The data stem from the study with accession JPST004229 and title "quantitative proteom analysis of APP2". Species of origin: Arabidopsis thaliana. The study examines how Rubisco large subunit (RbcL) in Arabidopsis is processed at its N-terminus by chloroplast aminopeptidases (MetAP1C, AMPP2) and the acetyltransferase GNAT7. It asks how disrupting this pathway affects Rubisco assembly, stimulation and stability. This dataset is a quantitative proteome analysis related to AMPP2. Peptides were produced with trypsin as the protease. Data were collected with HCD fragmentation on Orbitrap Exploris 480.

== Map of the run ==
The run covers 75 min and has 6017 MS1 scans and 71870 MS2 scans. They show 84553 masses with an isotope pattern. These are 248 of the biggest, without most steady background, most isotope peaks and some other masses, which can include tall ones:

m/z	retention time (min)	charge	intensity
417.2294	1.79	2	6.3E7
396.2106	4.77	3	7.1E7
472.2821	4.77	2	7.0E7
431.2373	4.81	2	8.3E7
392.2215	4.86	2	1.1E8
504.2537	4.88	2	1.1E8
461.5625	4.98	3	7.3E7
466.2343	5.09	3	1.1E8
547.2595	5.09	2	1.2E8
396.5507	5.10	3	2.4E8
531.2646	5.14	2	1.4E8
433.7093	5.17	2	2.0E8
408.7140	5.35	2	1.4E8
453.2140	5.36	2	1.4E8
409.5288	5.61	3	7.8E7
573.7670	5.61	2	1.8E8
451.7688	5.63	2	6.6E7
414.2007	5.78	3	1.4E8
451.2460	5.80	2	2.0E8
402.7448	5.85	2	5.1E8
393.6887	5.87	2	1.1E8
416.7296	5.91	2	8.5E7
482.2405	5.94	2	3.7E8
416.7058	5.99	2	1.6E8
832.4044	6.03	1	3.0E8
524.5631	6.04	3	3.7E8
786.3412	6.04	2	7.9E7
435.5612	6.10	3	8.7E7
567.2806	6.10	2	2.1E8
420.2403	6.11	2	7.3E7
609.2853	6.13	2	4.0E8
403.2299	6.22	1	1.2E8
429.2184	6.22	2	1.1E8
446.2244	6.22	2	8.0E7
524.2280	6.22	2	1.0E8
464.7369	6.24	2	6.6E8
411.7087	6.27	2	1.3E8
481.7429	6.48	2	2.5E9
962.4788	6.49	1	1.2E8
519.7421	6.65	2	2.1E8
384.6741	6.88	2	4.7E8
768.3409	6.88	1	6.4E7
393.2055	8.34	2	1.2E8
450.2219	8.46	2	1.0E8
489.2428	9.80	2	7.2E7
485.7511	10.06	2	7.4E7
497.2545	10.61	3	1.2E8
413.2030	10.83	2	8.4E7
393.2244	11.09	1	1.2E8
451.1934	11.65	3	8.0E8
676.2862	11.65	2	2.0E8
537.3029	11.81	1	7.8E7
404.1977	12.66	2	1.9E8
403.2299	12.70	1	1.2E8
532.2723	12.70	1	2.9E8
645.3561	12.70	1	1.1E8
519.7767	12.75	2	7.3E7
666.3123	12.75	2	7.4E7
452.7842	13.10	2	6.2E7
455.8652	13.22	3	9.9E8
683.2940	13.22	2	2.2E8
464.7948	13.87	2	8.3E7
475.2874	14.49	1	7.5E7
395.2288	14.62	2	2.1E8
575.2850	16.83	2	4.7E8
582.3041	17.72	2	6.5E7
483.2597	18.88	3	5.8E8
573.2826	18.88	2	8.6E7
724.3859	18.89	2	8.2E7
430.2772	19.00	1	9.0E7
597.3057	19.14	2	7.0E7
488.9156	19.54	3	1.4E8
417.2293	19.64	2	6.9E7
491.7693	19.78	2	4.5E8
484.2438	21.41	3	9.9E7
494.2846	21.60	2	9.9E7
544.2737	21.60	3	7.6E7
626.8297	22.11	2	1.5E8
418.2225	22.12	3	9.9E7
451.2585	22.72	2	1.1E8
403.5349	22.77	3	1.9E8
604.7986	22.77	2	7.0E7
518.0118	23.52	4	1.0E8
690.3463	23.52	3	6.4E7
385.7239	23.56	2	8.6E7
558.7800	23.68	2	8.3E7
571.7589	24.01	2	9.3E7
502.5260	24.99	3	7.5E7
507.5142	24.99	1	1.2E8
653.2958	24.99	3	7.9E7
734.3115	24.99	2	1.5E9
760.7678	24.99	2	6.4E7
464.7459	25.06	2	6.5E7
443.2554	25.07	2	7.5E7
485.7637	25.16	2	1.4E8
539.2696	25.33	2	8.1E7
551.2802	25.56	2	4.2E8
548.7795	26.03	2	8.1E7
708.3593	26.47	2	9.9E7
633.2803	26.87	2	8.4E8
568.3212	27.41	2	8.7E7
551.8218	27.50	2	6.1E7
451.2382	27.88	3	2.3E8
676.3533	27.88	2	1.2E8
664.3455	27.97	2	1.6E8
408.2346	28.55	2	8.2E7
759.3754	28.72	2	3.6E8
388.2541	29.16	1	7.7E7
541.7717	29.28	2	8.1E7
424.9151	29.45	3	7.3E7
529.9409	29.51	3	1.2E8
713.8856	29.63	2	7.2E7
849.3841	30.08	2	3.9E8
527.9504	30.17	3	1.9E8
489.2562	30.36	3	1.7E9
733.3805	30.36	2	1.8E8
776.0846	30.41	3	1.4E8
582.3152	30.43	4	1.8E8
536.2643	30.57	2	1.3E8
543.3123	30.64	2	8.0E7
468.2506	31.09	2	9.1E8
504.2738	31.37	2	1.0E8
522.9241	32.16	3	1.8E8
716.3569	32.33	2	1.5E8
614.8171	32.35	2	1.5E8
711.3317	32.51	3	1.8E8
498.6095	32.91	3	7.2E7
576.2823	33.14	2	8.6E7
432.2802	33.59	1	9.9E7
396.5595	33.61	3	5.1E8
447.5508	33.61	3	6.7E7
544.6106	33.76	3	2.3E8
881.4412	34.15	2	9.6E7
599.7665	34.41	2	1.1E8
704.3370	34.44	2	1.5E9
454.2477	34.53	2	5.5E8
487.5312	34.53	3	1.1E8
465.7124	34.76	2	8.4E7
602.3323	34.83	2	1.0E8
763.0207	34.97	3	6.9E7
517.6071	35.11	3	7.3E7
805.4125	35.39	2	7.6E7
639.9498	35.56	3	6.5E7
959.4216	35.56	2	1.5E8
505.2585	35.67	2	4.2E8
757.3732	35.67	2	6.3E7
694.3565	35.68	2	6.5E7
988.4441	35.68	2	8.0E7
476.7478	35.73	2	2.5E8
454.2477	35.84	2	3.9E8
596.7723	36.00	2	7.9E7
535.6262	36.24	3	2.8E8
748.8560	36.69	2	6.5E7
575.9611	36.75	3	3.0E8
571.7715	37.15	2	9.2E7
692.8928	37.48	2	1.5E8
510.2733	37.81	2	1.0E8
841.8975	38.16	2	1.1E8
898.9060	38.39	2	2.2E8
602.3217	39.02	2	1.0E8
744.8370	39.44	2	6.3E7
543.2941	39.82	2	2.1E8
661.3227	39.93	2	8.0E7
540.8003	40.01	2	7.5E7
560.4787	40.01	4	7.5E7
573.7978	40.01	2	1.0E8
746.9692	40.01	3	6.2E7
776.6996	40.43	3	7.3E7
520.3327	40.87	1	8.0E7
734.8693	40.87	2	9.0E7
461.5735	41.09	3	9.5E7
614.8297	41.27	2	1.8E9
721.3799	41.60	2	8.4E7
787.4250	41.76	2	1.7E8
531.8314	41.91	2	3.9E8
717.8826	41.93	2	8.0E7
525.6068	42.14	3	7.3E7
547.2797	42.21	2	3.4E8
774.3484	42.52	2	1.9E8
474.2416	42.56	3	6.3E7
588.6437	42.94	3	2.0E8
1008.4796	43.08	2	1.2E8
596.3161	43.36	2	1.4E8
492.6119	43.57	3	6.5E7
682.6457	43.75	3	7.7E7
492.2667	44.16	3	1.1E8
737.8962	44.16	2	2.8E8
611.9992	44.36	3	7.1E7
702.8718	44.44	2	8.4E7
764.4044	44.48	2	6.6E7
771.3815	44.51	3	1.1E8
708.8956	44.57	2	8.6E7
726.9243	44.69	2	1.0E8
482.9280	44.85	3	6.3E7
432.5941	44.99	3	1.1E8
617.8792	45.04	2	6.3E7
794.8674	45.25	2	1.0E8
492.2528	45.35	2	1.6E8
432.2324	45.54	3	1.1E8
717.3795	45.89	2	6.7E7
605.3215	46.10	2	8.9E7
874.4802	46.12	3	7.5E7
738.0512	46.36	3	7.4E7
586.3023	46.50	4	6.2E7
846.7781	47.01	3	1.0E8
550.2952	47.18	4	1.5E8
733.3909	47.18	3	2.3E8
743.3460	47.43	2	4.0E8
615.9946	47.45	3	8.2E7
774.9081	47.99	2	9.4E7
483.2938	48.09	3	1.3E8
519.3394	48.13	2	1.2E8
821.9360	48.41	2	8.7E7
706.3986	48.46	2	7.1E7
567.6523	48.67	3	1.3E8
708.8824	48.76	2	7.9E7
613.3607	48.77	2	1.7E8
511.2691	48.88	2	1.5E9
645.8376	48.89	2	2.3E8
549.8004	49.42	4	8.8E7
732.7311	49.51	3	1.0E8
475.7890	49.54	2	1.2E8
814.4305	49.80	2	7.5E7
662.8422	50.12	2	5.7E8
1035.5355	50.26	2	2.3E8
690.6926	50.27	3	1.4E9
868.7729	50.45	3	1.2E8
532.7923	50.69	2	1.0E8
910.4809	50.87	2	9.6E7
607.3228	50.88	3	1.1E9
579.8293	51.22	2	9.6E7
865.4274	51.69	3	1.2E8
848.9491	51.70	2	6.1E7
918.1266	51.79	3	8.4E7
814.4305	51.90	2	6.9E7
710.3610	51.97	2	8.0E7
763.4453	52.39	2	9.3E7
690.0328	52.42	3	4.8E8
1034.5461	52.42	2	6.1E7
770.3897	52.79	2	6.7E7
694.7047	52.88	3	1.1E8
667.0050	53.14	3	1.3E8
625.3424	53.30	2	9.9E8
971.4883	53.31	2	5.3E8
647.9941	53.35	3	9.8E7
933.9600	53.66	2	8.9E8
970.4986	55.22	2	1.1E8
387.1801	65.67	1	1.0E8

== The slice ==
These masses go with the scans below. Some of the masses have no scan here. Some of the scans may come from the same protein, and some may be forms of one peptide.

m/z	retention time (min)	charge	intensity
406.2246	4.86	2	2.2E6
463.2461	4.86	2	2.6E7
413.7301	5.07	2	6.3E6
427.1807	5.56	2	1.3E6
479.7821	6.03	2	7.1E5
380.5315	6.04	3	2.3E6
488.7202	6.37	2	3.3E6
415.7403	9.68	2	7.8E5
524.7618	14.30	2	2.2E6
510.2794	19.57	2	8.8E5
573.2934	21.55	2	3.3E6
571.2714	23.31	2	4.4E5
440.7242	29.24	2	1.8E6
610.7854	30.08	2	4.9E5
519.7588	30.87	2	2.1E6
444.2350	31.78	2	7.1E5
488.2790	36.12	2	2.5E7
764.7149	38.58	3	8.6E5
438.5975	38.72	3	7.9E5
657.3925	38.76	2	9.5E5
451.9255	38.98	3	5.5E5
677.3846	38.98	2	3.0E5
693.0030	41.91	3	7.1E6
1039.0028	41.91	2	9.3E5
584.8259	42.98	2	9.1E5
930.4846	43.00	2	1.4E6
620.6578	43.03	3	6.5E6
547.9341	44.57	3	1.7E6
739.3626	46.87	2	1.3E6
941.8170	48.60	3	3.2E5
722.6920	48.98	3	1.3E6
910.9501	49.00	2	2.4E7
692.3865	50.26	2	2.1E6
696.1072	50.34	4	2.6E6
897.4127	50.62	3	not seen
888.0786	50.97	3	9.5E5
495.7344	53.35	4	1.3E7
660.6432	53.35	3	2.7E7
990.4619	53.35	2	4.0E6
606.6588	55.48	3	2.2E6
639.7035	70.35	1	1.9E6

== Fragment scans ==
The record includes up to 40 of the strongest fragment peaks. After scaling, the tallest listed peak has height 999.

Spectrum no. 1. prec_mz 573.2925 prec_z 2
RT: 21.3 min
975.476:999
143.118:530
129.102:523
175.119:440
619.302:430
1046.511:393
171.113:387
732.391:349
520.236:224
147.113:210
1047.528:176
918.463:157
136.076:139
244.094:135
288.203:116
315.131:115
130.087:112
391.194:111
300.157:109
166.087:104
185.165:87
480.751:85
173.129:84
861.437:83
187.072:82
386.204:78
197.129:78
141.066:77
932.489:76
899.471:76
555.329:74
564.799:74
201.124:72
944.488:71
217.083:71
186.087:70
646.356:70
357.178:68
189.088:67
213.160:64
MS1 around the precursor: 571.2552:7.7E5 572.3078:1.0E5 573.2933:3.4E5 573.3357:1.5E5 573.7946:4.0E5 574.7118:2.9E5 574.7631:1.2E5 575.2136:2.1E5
Leading candidate: VAGGEIVESER
Match confidence: secure, 99%
What each peak is:
143.118 a2
171.113 b2
175.119 y1
185.165 internal IV-CO
186.087 internal AGG
187.072 internal GE
189.088 internal ES-CO
213.160 internal IV
217.083 internal ES
244.094 internal GGE
300.157 internal GEI
315.131 internal AGGE
357.178 internal GGEI
391.194 y3
520.236 y4
619.302 y5
732.391 y6
861.437 y7
918.463 y8
975.476 y9
1046.511 y10

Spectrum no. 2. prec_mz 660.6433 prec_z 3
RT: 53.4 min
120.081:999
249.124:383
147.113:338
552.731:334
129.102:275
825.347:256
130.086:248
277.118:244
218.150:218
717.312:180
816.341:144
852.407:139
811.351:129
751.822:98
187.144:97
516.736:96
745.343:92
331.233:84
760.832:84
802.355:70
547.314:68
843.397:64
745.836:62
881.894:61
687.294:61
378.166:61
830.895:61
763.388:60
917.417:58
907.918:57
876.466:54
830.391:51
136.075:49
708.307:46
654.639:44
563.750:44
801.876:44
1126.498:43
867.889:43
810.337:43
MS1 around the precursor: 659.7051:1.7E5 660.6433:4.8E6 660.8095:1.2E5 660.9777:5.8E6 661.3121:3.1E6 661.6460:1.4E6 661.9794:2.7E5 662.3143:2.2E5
Leading candidate: TISDGISGSGGDDRDSEIAK
Match confidence: probable, 90%
What each peak is:
129.102 y1-H2O
130.086 y1-NH3
147.113 y1
187.144 a2
218.150 y2
331.233 y3
547.314 y5
654.639 p-H2O^3+
708.307 b15-H2O^2+
717.312 b15^2+
745.343 y15-NH3^2+
751.822 b16-H2O^2+
760.832 b16^2+
816.341 b17-H2O^2+
825.347 b17^2+
881.894 b18^2+
917.417 b19^2+

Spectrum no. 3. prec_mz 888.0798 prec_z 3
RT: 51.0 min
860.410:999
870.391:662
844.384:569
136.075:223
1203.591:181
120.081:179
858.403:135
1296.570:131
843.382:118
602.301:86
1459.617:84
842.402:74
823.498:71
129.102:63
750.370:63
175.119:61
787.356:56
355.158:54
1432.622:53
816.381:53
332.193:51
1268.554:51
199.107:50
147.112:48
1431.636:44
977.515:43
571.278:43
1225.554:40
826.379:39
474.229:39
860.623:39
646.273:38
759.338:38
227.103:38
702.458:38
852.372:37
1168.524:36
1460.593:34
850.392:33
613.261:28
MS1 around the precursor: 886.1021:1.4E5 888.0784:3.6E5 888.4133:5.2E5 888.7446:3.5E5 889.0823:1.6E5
Leading candidate: GGRPEFFFDDGAYPEQVDW[+3.9949]IGQK
Match confidence: uncertain, 40%
What each peak is:
120.081 imm(F)
129.102 y1-H2O
136.075 imm(Y)
147.112 y1
332.193 y3
355.158 internal PEQ
602.301 y10^2+
613.261 b11^2+
750.370 y6
977.515 y8
1168.524 b10
1203.591 y10
1296.570 b12
1431.636 a13
1459.617 b13

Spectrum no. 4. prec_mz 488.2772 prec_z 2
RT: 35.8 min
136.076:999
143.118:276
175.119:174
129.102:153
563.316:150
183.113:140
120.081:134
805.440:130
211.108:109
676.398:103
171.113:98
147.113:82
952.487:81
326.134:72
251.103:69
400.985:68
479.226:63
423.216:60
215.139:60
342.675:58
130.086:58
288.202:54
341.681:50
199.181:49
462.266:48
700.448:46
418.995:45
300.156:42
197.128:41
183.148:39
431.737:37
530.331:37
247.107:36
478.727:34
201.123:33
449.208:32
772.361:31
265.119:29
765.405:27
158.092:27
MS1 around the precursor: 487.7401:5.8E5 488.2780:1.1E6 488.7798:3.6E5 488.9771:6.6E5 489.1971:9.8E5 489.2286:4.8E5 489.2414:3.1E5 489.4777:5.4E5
Leading candidate: GIEITSLSR
Match confidence: secure, 98%
What each peak is:
143.118 a2
158.092 y1-NH3
171.113 b2
175.119 y1
300.156 b3
462.266 y4
563.316 y5
676.398 y6
805.440 y7

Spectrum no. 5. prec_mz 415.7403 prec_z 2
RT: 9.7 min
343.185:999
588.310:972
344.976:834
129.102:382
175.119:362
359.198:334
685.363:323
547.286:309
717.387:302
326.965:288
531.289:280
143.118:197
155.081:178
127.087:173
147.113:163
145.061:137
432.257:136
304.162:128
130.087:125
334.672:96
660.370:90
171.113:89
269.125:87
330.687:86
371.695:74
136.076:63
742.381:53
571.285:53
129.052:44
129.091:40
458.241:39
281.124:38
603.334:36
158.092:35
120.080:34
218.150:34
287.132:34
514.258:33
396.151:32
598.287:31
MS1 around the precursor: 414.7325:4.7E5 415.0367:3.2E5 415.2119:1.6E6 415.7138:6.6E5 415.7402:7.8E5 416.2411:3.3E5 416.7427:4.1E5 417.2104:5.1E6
Leading candidate: LGIDKER
Match confidence: secure, 99%
What each peak is:
143.118 a2
158.092 y1-NH3
171.113 b2
175.119 y1
287.132 y2-NH3
304.162 y2
330.687 y5^2+
359.198 y6^2+
432.257 y3
547.286 y4
660.370 y5
717.387 y6

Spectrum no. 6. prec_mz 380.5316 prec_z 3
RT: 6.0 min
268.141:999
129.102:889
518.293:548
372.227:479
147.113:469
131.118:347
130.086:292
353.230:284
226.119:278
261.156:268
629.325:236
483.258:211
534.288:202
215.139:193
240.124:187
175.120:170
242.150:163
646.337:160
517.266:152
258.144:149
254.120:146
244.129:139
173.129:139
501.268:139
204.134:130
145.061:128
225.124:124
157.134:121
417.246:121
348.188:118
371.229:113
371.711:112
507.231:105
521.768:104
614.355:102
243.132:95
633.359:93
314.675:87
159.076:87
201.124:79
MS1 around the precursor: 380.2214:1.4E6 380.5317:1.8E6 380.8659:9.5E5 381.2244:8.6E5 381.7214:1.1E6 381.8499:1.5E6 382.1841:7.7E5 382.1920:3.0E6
Leading candidate: PGGGTHVSVGSGK
Match confidence: secure, 99%
What each peak is:
129.102 y1-H2O
130.086 y1-NH3
147.113 y1
204.134 y2
226.119 internal SVG-H2O
244.129 internal SVG
254.120 b6^2+
348.188 y4
507.231 b6
517.266 y6-NH3
521.768 y12^2+
534.288 y6
633.359 y7

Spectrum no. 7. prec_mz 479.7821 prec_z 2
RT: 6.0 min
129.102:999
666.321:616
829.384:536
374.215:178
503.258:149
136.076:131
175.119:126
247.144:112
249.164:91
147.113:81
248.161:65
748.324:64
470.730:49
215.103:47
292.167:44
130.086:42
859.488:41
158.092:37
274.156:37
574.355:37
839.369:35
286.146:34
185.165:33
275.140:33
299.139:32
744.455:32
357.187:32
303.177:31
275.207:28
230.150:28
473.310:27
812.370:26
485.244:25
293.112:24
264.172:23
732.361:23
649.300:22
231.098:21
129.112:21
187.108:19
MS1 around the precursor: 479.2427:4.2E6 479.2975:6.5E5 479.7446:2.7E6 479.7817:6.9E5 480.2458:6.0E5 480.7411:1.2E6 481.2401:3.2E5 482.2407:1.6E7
Leading candidate: VDAVTPTKK
Match confidence: probable, 90%
What each peak is:
129.102 y1-H2O
130.086 y1-NH3
147.113 y1
187.108 a2
215.103 b2
275.207 y2
473.310 y4
574.355 y5
744.455 y7
859.488 y8

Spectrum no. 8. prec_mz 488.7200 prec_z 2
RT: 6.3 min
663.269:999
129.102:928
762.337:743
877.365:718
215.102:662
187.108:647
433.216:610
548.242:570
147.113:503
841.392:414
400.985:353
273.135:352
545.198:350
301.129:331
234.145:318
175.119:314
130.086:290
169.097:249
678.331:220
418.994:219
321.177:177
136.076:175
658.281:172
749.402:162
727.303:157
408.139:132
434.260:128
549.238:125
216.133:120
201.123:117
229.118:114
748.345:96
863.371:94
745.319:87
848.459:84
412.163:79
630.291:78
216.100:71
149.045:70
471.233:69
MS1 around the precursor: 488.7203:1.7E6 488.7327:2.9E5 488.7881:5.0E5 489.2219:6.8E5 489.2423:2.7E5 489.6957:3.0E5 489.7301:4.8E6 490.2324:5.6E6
Leading candidate: VDVDDGNSR
Match confidence: secure, 99%
What each peak is:
175.119 y1
187.108 a2
215.102 b2
433.216 y4
548.242 y5
663.269 y6
762.337 y7
877.365 y8

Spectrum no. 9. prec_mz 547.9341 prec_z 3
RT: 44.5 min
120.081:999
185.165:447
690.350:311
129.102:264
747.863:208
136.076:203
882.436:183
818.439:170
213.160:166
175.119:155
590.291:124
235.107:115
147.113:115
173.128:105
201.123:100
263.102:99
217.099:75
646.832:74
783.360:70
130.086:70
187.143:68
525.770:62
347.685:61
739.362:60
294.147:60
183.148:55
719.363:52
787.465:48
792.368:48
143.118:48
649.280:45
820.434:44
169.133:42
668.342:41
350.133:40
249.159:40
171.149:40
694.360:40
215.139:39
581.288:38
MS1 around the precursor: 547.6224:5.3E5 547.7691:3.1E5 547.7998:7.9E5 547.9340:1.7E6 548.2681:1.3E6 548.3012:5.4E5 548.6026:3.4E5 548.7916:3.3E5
Leading candidate: unidentified

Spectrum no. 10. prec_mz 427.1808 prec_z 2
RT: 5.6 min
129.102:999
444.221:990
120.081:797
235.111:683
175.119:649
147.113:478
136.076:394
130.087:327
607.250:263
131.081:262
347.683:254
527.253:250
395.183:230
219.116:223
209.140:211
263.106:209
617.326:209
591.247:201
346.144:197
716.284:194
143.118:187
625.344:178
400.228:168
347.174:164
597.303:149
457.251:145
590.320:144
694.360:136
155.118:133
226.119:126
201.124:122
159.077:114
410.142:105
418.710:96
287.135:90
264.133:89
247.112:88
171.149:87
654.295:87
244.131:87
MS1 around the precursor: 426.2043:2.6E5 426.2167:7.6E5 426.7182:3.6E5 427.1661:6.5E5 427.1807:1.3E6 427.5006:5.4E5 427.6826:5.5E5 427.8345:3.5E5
Leading candidate: M[+15.9949]VM[+31.9898]PGDR
Match confidence: probable, 90%
What each peak is:
175.119 y1
219.116 a2
247.112 b2
346.144 b3-CH4SO
395.183 p-CH4SO^2+
410.142 b3
444.221 y4
607.250 y5

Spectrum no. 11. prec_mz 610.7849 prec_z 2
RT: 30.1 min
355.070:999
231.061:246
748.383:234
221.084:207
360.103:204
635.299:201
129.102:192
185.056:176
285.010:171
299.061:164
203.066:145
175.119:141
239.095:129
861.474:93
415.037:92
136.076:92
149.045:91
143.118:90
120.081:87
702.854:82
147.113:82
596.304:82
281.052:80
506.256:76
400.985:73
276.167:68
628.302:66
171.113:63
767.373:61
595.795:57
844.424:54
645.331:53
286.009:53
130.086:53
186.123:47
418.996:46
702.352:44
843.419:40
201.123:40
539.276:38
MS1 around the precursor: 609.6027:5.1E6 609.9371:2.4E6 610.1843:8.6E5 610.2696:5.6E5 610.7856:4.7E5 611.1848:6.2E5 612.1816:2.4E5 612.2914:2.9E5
Leading candidate: DDELLETETR
Match confidence: secure, 99%
What each peak is:
175.119 y1
203.066 a2
231.061 b2
276.167 y2
360.103 b3
506.256 y4
635.299 y5
748.383 y6
861.474 y7

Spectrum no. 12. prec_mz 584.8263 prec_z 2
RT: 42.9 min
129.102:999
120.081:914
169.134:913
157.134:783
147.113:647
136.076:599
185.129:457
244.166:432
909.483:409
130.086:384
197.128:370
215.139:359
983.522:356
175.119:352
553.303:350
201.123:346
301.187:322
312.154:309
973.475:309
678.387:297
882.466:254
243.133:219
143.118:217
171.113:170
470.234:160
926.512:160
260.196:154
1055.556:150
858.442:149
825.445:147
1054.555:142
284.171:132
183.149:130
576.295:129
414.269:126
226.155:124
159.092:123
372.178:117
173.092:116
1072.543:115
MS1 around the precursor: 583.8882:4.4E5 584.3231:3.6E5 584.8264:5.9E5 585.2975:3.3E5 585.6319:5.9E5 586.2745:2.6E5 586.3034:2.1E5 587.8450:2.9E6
Leading candidate: IEEIELPTPK
Match confidence: probable, 90%
What each peak is:
129.102 y1-H2O
130.086 y1-NH3
147.113 y1
215.139 a2
226.155 y2-H2O
243.133 b2
244.166 y2
372.178 b3
909.483 y8-NH3
926.512 y8
1055.556 y9
Probably co-isolated: LATGFTYLGPK (2+), giving b2 185.129, y3 301.187, y4 414.269, y7 825.445, y8 882.466, y9 983.522, y10 1054.555

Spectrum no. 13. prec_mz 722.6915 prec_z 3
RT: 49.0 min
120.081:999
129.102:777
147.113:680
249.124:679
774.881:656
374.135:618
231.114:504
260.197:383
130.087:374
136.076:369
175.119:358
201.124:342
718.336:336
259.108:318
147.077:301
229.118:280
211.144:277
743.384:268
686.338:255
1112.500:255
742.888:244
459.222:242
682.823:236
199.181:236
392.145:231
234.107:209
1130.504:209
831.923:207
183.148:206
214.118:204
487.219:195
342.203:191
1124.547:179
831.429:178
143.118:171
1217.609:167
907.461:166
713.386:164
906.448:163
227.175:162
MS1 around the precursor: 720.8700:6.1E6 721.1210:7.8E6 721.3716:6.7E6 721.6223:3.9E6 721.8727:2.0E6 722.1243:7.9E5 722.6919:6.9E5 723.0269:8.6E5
Leading candidate: EFDLILAM[+15.9949]DDQNKEDILK
Match confidence: probable, 90%
What each peak is:
120.081 imm(F)
129.102 y1-H2O
130.087 y1-NH3
147.113 y1
199.181 internal LI-CO
201.124 internal DL-CO
227.175 internal LI
229.118 internal DL
249.124 a2
259.108 b2-H2O
260.197 y2
342.203 internal DLI
374.135 b3-H2O
392.145 b3
487.219 b4-H2O
682.823 y11^2+
686.338 y12-CH4SO^2+
713.386 b6-H2O
718.336 y12^2+
742.888 y13-CH4SO^2+
743.384 y13-CH4SO^2+ M+1
774.881 y13^2+
831.429 y14^2+
1217.609 y10

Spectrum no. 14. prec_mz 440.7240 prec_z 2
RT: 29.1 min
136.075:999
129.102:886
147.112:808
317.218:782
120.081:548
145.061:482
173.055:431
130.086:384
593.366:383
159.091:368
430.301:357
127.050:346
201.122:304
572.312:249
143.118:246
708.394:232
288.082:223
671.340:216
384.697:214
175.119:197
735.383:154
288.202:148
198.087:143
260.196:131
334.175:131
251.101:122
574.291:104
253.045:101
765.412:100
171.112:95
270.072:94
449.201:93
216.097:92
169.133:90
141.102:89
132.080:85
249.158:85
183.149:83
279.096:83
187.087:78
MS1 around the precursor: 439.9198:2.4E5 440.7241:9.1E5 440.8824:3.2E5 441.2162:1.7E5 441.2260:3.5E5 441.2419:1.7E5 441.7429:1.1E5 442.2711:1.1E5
Leading candidate: DGDYIGIK
Match confidence: secure, 99%
What each peak is:
129.102 y1-H2O
130.086 y1-NH3
136.075 imm(Y)
143.118 internal IG-CO
145.061 a2
147.112 y1
171.112 internal IG
173.055 b2
251.101 internal DY-CO
260.196 y2
270.072 b3-H2O
279.096 internal DY
288.082 b3
317.218 y3
334.175 internal YIG
430.301 y4
449.201 internal GDYI
593.366 y5
708.394 y6
765.412 y7

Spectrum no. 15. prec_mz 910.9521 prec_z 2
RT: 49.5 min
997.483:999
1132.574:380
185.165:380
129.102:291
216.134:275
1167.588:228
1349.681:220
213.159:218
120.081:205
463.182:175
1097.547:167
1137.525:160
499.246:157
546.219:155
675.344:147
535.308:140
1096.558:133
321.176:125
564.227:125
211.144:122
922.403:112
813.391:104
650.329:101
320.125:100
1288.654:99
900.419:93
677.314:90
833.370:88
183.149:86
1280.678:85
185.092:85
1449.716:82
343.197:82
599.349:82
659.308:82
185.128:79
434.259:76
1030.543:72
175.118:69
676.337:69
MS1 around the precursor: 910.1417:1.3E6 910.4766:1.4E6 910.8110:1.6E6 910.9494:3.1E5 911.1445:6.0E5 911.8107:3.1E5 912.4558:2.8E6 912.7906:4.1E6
Leading candidate: unknown
A peptide near this m/z would explain some peaks: VISKPLTM[+15.9949]GSFGDVLAVPSYDTISSK (3+), giving b2 213.159, y3 321.176, y4 434.259, y5 535.308, y9 997.483, y10 1096.558, y11 1167.588, y12 1280.678, b13 1349.681

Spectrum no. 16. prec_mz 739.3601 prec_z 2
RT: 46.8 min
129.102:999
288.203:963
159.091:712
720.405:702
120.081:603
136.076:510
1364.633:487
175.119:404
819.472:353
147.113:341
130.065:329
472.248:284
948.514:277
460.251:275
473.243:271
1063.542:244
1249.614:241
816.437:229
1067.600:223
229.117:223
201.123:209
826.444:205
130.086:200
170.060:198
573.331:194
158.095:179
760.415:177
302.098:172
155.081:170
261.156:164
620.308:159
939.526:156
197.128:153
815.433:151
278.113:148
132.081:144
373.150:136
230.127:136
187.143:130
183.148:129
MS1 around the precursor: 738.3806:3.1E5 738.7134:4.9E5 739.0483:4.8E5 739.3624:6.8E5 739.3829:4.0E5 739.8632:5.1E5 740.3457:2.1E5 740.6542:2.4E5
Leading candidate: IN[+0.9840]GEDEVFIGDIR
Match confidence: secure, 99%
What each peak is:
120.081 imm(F)
158.095 y1-NH3
175.119 y1
201.123 a2
229.117 b2
288.203 y2
302.098 internal N[+0.9840]GE
460.251 y4
573.331 y5
720.405 y6
819.472 y7
948.514 y8
1063.542 y9
1249.614 y11
1364.633 y12

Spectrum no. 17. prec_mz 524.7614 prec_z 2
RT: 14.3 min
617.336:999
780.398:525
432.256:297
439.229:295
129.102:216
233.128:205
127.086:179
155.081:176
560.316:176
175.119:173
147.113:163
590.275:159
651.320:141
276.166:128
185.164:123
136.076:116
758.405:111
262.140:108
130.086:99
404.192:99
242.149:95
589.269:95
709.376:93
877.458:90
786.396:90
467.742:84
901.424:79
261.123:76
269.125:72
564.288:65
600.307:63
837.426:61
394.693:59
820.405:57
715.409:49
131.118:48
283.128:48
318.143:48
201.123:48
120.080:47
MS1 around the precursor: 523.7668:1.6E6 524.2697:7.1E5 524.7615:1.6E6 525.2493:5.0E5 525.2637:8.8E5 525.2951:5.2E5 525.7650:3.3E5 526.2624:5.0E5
Leading candidate: GGGPYGQGVTR
Match confidence: secure, 99%
What each peak is:
127.086 internal GP-CO
136.076 imm(Y)
155.081 internal GP
175.119 y1
201.123 internal VT
233.128 internal PY-CO
261.123 internal PY
269.125 b4
276.166 y2
318.143 internal GPY
432.256 y4
439.229 y8^2+
467.742 y9^2+
560.316 y5
600.307 y6-NH3
617.336 y6
780.398 y7
877.458 y8

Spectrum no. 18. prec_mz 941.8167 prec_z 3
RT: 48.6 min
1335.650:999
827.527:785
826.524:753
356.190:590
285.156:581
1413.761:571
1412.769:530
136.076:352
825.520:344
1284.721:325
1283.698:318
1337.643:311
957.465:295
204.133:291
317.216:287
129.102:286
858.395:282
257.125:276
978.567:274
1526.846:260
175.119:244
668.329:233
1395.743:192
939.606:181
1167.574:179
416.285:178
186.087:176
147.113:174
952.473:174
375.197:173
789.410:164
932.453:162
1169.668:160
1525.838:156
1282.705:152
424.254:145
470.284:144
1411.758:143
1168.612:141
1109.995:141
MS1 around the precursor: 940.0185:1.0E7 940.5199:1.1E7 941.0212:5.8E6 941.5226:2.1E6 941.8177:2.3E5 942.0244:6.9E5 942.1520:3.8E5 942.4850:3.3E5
Leading candidate: QLQRPLIEYM[+15.9949]SLPASQYSVLDAER
Match confidence: probable, 90%
What each peak is:
136.076 imm(Y)
175.119 y1
375.197 y3
668.329 y12^2+
789.410 y7
952.473 y8
978.567 b8
1335.650 y12

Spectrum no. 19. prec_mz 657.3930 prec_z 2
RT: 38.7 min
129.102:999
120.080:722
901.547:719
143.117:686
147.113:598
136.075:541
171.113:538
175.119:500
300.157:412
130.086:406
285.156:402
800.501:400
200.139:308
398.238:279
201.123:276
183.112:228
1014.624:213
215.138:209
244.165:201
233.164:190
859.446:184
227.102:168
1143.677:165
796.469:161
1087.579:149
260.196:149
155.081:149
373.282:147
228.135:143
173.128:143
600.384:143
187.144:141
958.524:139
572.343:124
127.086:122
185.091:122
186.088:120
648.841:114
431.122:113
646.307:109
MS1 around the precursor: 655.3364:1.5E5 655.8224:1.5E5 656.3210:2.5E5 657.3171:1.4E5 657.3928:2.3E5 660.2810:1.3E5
Relative to scan 4, this peptide measures about 338.23 Da heavier. Shared peaks include scan 4's b2 and b3. Moved by the same mass: that scan's y4 to 800.501 (y7 here), y5 to 901.547 (y8 here), y6 to 1014.624 (y9 here), y7 to 1143.677 (y10 here).
Leading candidate: GIEITSLSRPIK
Match confidence: secure, 99%
What each peak is:
129.102 y1-H2O
130.086 y1-NH3
143.117 a2
147.113 y1
171.113 b2
260.196 y2
300.157 b3
572.343 y10^2+
600.384 y5
800.501 y7
901.547 y8
1014.624 y9
1143.677 y10

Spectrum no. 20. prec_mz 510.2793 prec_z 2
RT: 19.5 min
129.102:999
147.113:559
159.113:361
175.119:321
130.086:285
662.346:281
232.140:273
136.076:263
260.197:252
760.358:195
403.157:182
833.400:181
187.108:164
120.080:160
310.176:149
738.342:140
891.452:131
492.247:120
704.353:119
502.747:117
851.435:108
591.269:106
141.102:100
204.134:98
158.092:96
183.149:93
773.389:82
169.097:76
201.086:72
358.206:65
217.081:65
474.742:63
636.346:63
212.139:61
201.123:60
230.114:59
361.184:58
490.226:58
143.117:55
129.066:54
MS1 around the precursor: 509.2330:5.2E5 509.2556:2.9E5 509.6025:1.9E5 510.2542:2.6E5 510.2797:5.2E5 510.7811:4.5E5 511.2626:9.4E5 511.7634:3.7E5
Leading candidate: KTQPW[+3.9949]DIK
Match confidence: probable, 85%
What each peak is:
129.102 y1-H2O
130.086 y1-NH3
147.113 y1
212.139 b2-H2O
260.197 y2
358.206 b3
403.157 internal PW[+3.9949]D
662.346 y5
760.358 b6
891.452 y7

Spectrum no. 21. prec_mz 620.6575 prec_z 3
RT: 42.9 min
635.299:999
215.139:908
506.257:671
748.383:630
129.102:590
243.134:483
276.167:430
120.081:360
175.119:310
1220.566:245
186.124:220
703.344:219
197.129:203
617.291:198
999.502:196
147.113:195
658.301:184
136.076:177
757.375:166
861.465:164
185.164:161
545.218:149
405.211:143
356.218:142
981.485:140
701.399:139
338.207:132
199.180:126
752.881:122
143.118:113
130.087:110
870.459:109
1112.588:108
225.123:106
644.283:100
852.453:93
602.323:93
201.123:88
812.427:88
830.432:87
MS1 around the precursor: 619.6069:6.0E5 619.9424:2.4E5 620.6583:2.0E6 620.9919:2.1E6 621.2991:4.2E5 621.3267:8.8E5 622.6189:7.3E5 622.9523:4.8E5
Against scan 11, this peptide measures about 639.40 Da heavier. The peaks in common include that scan's y1, y2, y4, y5, y6 and y7. Shifted by that mass: scan 11's b2 to 870.459 (b8 here), b3 to 999.502 (b9 here).
Leading candidate: ELLVGKDDELLETETR
Match confidence: secure, 99%
What each peak is:
175.119 y1
186.124 internal GK
215.139 a2
225.123 b2-H2O
243.134 b2
276.167 y2
338.207 b3-H2O
356.218 b3
405.211 y3
506.257 y4
617.291 y5-H2O
635.299 y5
703.344 y12^2+
748.383 y6
752.881 y13^2+
852.453 b8-H2O
861.465 y7
870.459 b8
981.485 b9-H2O
999.502 b9
1112.588 b10
1220.566 y10

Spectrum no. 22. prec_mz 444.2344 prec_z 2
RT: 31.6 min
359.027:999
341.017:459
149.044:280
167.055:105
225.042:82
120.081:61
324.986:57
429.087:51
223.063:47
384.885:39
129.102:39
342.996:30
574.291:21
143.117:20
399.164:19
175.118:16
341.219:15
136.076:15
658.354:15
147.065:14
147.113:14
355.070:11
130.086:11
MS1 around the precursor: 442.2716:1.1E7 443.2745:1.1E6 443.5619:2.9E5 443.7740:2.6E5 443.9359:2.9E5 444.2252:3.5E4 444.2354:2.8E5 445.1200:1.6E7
Leading candidate: TQPWDIK
Match confidence: probable, 90%
What each peak is:
129.102 y1-H2O
130.086 y1-NH3
147.113 y1
658.354 y5

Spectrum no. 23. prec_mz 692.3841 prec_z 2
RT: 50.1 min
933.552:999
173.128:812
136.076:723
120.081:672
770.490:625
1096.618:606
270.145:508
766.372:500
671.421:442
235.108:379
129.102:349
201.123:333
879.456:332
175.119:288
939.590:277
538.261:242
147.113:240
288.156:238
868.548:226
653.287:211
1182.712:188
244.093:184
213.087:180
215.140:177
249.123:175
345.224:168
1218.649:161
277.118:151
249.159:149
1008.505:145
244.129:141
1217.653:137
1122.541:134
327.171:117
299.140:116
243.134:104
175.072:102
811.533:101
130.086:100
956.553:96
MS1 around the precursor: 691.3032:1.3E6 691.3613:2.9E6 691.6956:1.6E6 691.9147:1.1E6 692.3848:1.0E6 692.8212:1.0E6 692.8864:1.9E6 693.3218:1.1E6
Leading candidate: SSLYYVNLVGIR
Match confidence: secure, 99%
What each peak is:
136.076 imm(Y)
175.072 b2
175.119 y1
270.145 b3-H2O
288.156 b3
345.224 y3
671.421 y6
770.490 y7
933.552 y8
1096.618 y9
Probably co-isolated: TVSGVAGPLVILEK (2+), giving y1 147.113, b2 201.123, y7 811.533, y8 868.548, y9 939.590, y12 1182.712

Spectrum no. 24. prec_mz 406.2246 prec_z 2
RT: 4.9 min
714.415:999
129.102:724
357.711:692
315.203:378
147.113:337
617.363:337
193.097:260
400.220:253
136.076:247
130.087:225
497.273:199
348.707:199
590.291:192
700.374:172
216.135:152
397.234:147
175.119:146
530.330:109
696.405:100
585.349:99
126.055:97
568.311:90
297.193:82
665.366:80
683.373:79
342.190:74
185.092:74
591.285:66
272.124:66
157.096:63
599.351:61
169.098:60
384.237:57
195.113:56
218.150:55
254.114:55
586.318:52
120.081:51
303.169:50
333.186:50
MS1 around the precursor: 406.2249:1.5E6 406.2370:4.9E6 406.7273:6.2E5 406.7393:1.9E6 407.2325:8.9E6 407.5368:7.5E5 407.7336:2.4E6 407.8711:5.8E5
Leading candidate: no peptide assigned

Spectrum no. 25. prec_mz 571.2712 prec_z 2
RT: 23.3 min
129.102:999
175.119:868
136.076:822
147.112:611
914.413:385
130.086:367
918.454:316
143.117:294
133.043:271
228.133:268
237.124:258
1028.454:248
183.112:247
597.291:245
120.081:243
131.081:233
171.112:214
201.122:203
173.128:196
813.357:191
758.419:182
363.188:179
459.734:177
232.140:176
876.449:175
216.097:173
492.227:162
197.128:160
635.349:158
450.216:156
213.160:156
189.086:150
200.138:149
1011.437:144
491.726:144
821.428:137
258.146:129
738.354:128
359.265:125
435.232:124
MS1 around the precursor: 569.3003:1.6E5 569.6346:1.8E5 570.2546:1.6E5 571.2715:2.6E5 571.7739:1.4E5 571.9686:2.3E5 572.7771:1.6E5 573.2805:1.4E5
Leading candidate: INTSEFSSEK
Match confidence: secure, 99%
What each peak is:
120.081 imm(F)
129.102 y1-H2O
130.086 y1-NH3
147.112 y1
200.138 a2
228.133 b2
258.146 y2-H2O
363.188 y3
450.216 y4
597.291 y5
813.357 y7
914.413 y8
1011.437 y9-NH3
1028.454 y9

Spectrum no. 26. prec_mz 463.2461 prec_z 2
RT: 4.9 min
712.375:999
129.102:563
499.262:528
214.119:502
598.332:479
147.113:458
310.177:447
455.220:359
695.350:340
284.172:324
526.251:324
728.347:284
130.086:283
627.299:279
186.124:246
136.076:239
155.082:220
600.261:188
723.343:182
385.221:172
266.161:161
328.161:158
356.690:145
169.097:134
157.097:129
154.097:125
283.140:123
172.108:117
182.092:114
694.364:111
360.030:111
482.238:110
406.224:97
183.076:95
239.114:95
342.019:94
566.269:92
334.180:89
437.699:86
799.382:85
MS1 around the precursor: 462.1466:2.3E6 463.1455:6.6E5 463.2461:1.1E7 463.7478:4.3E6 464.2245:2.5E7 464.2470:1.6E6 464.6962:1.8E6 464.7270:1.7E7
Leading candidate: GGVNVNTHK
Match confidence: secure, 99%
What each peak is:
129.102 y1-H2O
130.086 y1-NH3
147.113 y1
157.097 internal GV
186.124 a3
214.119 b3
239.114 internal TH
266.161 y2-H2O
284.172 y2
328.161 b4
356.690 y6^2+
385.221 y3
406.224 y7^2+
482.238 y4-NH3
499.262 y4
598.332 y5
694.364 y6-H2O
695.350 y6-NH3
712.375 y6

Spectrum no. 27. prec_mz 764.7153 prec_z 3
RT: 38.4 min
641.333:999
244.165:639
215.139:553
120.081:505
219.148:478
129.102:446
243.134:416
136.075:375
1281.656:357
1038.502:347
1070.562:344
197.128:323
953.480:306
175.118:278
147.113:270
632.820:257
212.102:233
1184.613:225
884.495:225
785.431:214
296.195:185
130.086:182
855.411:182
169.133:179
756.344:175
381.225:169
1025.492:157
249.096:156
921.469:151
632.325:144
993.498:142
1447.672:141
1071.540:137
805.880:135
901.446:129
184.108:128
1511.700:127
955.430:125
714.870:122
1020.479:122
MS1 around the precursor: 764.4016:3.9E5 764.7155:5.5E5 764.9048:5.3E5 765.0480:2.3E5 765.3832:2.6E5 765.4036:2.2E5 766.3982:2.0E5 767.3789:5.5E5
Leading candidate: LEGSPVVVAQNDKFDASM[+15.9949]VNR
Match confidence: probable, 90%
What each peak is:
120.081 imm(F)
175.118 y1
215.139 a2
243.134 b2
296.195 internal PVV
756.344 y13^2+
805.880 y14^2+
855.411 y15^2+
921.469 y17-CH4SO^2+
953.480 y17^2+
955.430 y8
993.498 b19-H2O^2+
1025.492 y19^2+
1511.700 y13
Probably co-isolated: VFPNGEVQYLHPK (2+), giving y1 147.113, y2 244.165, y3 381.225, y6 785.431, y7 884.495, y9 1070.562, y11 1281.656

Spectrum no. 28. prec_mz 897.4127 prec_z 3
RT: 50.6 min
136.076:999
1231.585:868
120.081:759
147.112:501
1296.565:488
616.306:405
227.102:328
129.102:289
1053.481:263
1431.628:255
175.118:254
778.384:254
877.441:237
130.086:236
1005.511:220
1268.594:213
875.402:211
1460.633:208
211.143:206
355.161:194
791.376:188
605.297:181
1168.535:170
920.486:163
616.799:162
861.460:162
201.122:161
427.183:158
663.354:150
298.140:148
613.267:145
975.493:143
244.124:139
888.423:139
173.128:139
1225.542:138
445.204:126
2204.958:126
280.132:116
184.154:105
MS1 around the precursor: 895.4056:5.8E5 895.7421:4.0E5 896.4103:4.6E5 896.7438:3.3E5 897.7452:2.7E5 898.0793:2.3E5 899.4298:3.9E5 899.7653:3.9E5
Leading candidate: GGRPEFFFDDGAYPEQVDW[+31.9898]IGQK
Match confidence: outside chance, 35%
What each peak is:
120.081 imm(F)
129.102 y1-H2O
130.086 y1-NH3
136.076 imm(Y)
147.112 y1
227.102 internal PE
355.161 internal PEQ
613.267 b11^2+
616.306 y10^2+
663.354 y5
778.384 y6
791.376 b7
877.441 y7
1005.511 y8
1053.481 b9
1225.542 b11
1231.585 y10
1296.565 b12

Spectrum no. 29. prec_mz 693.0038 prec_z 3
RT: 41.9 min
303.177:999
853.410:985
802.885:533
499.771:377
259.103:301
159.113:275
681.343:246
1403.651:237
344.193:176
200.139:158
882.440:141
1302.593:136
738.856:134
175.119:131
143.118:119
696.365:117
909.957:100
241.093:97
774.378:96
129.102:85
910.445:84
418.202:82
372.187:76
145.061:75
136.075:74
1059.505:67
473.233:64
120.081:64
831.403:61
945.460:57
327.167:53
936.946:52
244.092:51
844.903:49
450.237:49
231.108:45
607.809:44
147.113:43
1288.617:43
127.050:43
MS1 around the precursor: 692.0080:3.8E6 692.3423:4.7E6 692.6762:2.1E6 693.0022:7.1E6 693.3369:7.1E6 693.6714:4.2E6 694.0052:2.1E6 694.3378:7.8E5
Leading candidate: GSNITGADFTDVPLRDDQR
Match confidence: secure, 99%
What each peak is:
120.081 imm(F)
127.050 b2-H2O
145.061 b2
175.119 y1
231.108 a3
241.093 b3-H2O
244.092 internal DQ
259.103 b3
303.177 y2
344.193 a4
372.187 b4
418.202 y3
450.237 y7^2+
473.233 b5
499.771 y8^2+
607.809 y10^2+
681.343 y11^2+
738.856 y12^2+
774.378 y13^2+
802.885 y14^2+
844.903 y15-NH3^2+
853.410 y15^2+
882.440 y7-NH3
909.957 y16^2+

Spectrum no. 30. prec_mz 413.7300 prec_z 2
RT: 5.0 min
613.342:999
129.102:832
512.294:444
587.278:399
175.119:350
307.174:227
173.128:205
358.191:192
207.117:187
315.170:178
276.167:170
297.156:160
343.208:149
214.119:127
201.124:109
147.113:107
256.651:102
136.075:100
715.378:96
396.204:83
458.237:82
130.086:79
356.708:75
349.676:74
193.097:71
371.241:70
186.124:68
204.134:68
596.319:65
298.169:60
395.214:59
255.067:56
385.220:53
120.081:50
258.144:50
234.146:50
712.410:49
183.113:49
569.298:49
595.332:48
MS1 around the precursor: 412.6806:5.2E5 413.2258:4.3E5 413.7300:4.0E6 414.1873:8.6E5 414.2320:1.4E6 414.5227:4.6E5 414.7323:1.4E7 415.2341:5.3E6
Leading candidate: GGVTVHTR
Match confidence: secure, 99%
What each peak is:
173.128 internal VT-CO
175.119 y1
183.113 internal VT-H2O
186.124 a3
201.124 internal VT
214.119 b3
256.651 y4^2+
258.144 internal GVT
276.167 y2
297.156 b4-H2O
298.169 y5-H2O^2+
307.174 y5^2+
315.170 b4
356.708 y6^2+
385.220 y7^2+
395.214 y3-H2O
512.294 y4
595.332 y5-H2O
596.319 y5-NH3
613.342 y5
712.410 y6

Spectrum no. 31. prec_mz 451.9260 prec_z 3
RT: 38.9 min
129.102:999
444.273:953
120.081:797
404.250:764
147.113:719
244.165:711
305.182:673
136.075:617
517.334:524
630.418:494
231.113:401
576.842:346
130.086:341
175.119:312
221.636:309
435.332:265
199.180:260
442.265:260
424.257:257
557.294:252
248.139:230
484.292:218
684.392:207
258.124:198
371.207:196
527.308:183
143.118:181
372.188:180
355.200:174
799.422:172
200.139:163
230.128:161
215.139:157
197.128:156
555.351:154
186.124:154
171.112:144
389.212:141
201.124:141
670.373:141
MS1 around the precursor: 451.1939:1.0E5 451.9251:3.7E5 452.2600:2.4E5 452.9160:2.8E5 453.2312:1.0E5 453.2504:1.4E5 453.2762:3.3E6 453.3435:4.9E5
Against scan 12, the neutral mass is about 185.12 Da heavier. The peaks in common include scan 12's y1 and y2. Shifted by that mass: scan 12's b3 to 557.294 (b5 here).
Leading candidate: GKIEEIELPTPK
Match confidence: secure, 99%
What each peak is:
129.102 y1-H2O
130.086 y1-NH3
147.113 y1
186.124 b2
221.636 y4^2+
244.165 y2
424.257 y4-H2O
442.265 y4
555.351 y5
557.294 b5
670.373 b6
684.392 y6
799.422 b7

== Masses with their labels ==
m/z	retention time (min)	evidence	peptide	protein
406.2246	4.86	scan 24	unknown	-
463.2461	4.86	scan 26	GGVNVNTHK	RD22
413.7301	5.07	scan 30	GGVTVHTR	RD22
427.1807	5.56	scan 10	M[+15.9949]VM[+31.9898]PGDR	TUFA
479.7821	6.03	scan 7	VDAVTPTKK	DJ1F
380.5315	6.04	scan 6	PGGGTHVSVGSGK	RD22
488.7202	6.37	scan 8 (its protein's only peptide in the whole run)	VDVDDGNSR	RABG3F (rests on one peptide)
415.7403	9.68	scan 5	LGIDKER	At1g29880 (or a close relative)
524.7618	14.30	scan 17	GGGPYGQGVTR	At2g44920
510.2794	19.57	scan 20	KTQPW[+3.9949]DIK	PSRP6
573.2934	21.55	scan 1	VAGGEIVESER	DJ1F
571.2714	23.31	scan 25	INTSEFSSEK	PAO5
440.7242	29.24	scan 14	DGDYIGIK	PLAT1
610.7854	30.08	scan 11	DDELLETETR	At2g37660
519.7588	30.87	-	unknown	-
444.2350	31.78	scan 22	TQPWDIK	PSRP6
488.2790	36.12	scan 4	GIEITSLSR	ADP-ribosyl cyclase/cyclic ADP-ribose hydrolase (B7U881)
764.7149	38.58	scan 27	LEGSPVVVAQNDKFDASM[+15.9949]VNR	Uncharacterized protein T32M21_40 (Q9LZ81)
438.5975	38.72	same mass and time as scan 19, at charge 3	GIEITSLSRPIK	ADP-ribosyl cyclase/cyclic ADP-ribose hydrolase (B7U881)
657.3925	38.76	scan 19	GIEITSLSRPIK	ADP-ribosyl cyclase/cyclic ADP-ribose hydrolase (B7U881)
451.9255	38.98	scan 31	GKIEEIELPTPK	PRMT11
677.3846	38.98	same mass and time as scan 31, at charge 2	GKIEEIELPTPK	PRMT11
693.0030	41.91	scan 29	GSNITGADFTDVPLRDDQR	At2g44920
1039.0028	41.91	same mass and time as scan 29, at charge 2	GSNITGADFTDVPLRDDQR	At2g44920
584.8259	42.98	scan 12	IEEIELPTPK	PRMT11
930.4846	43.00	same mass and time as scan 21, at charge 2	ELLVGKDDELLETETR	At2g37660
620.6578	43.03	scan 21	ELLVGKDDELLETETR	At2g37660
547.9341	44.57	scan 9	unknown	-
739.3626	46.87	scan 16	IN[+0.9840]GEDEVFIGDIR	At2g37660
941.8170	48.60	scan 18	QLQRPLIEYM[+15.9949]SLPASQYSVLDAER	Uncharacterized protein T32M21_40 (Q9LZ81)
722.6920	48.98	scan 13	EFDLILAM[+15.9949]DDQNKEDILK	ADP-ribosyl cyclase/cyclic ADP-ribose hydrolase (B7U881)
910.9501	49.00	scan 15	unknown	-
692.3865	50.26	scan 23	SSLYYVNLVGIR	Peptidase A1 domain-containing protein (A0A384KZH7)
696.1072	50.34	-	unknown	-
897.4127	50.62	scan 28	GGRPEFFFDDGAYPEQVDW[+31.9898]IGQK (only a guess)	At2g37660, if the peptide is right
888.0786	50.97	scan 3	GGRPEFFFDDGAYPEQVDW[+3.9949]IGQK (only a guess)	At2g37660, if the peptide is right
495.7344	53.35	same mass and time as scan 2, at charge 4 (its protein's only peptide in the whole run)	TISDGISGSGGDDRDSEIAK	hypothetical protein (A0A7G2DY29) (rests on one peptide)
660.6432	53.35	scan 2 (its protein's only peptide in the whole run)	TISDGISGSGGDDRDSEIAK	hypothetical protein (A0A7G2DY29) (rests on one peptide)
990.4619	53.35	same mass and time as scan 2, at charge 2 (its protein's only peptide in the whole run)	TISDGISGSGGDDRDSEIAK	hypothetical protein (A0A7G2DY29) (rests on one peptide)
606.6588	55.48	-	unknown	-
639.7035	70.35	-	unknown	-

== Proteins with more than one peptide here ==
- Scans 1 and 7: 2 peptides of DJ-1 protein homolog F (DJ1F, Q9M1G8). These scans cover residues 240-248 and 356-366 of its 399 residues.
- Scans 4, 13 and 19: 3 peptides of ADP-ribosyl cyclase/cyclic ADP-ribose hydrolase (B7U881). These scans cover residues 76-87 and 93-110 of its 1093 residues.
- Scans 6, 26 and 30: 3 peptides of BURP domain protein RD22 (RD22, Q08298). These scans cover residues 63-71, 96-108 and 132-139 of its 392 residues.
- Scans 11, 16 and 21: 3 peptides of Uncharacterized protein At2g37660, chloroplastic (At2g37660, O80934). These scans cover residues 118-130 and 258-273 of its 325 residues. Scans 3 and 28 may belong here too.
- Scans 12 and 31: 2 peptides of Protein arginine N-methyltransferase 1.1 (PRMT11, Q9SU94). These scans cover residues 163-174 of its 390 residues.
- Scans 17 and 29: 2 peptides of Thylakoid lumenal 15 kDa protein 1, chloroplastic (At2g44920, O22160). These scans cover residues 84-94 and 181-199 of its 224 residues.
- Scans 18 and 27: 2 peptides of Uncharacterized protein T32M21_40 (T32M21_40, Q9LZ81). These scans cover residues 81-104 and 151-171 of its 285 residues.
- Scans 20 and 22: 2 peptides of Large ribosomal subunit protein cL38 (PSRP6, Q9FKP0). These scans cover residues 59-66 of its 106 residues.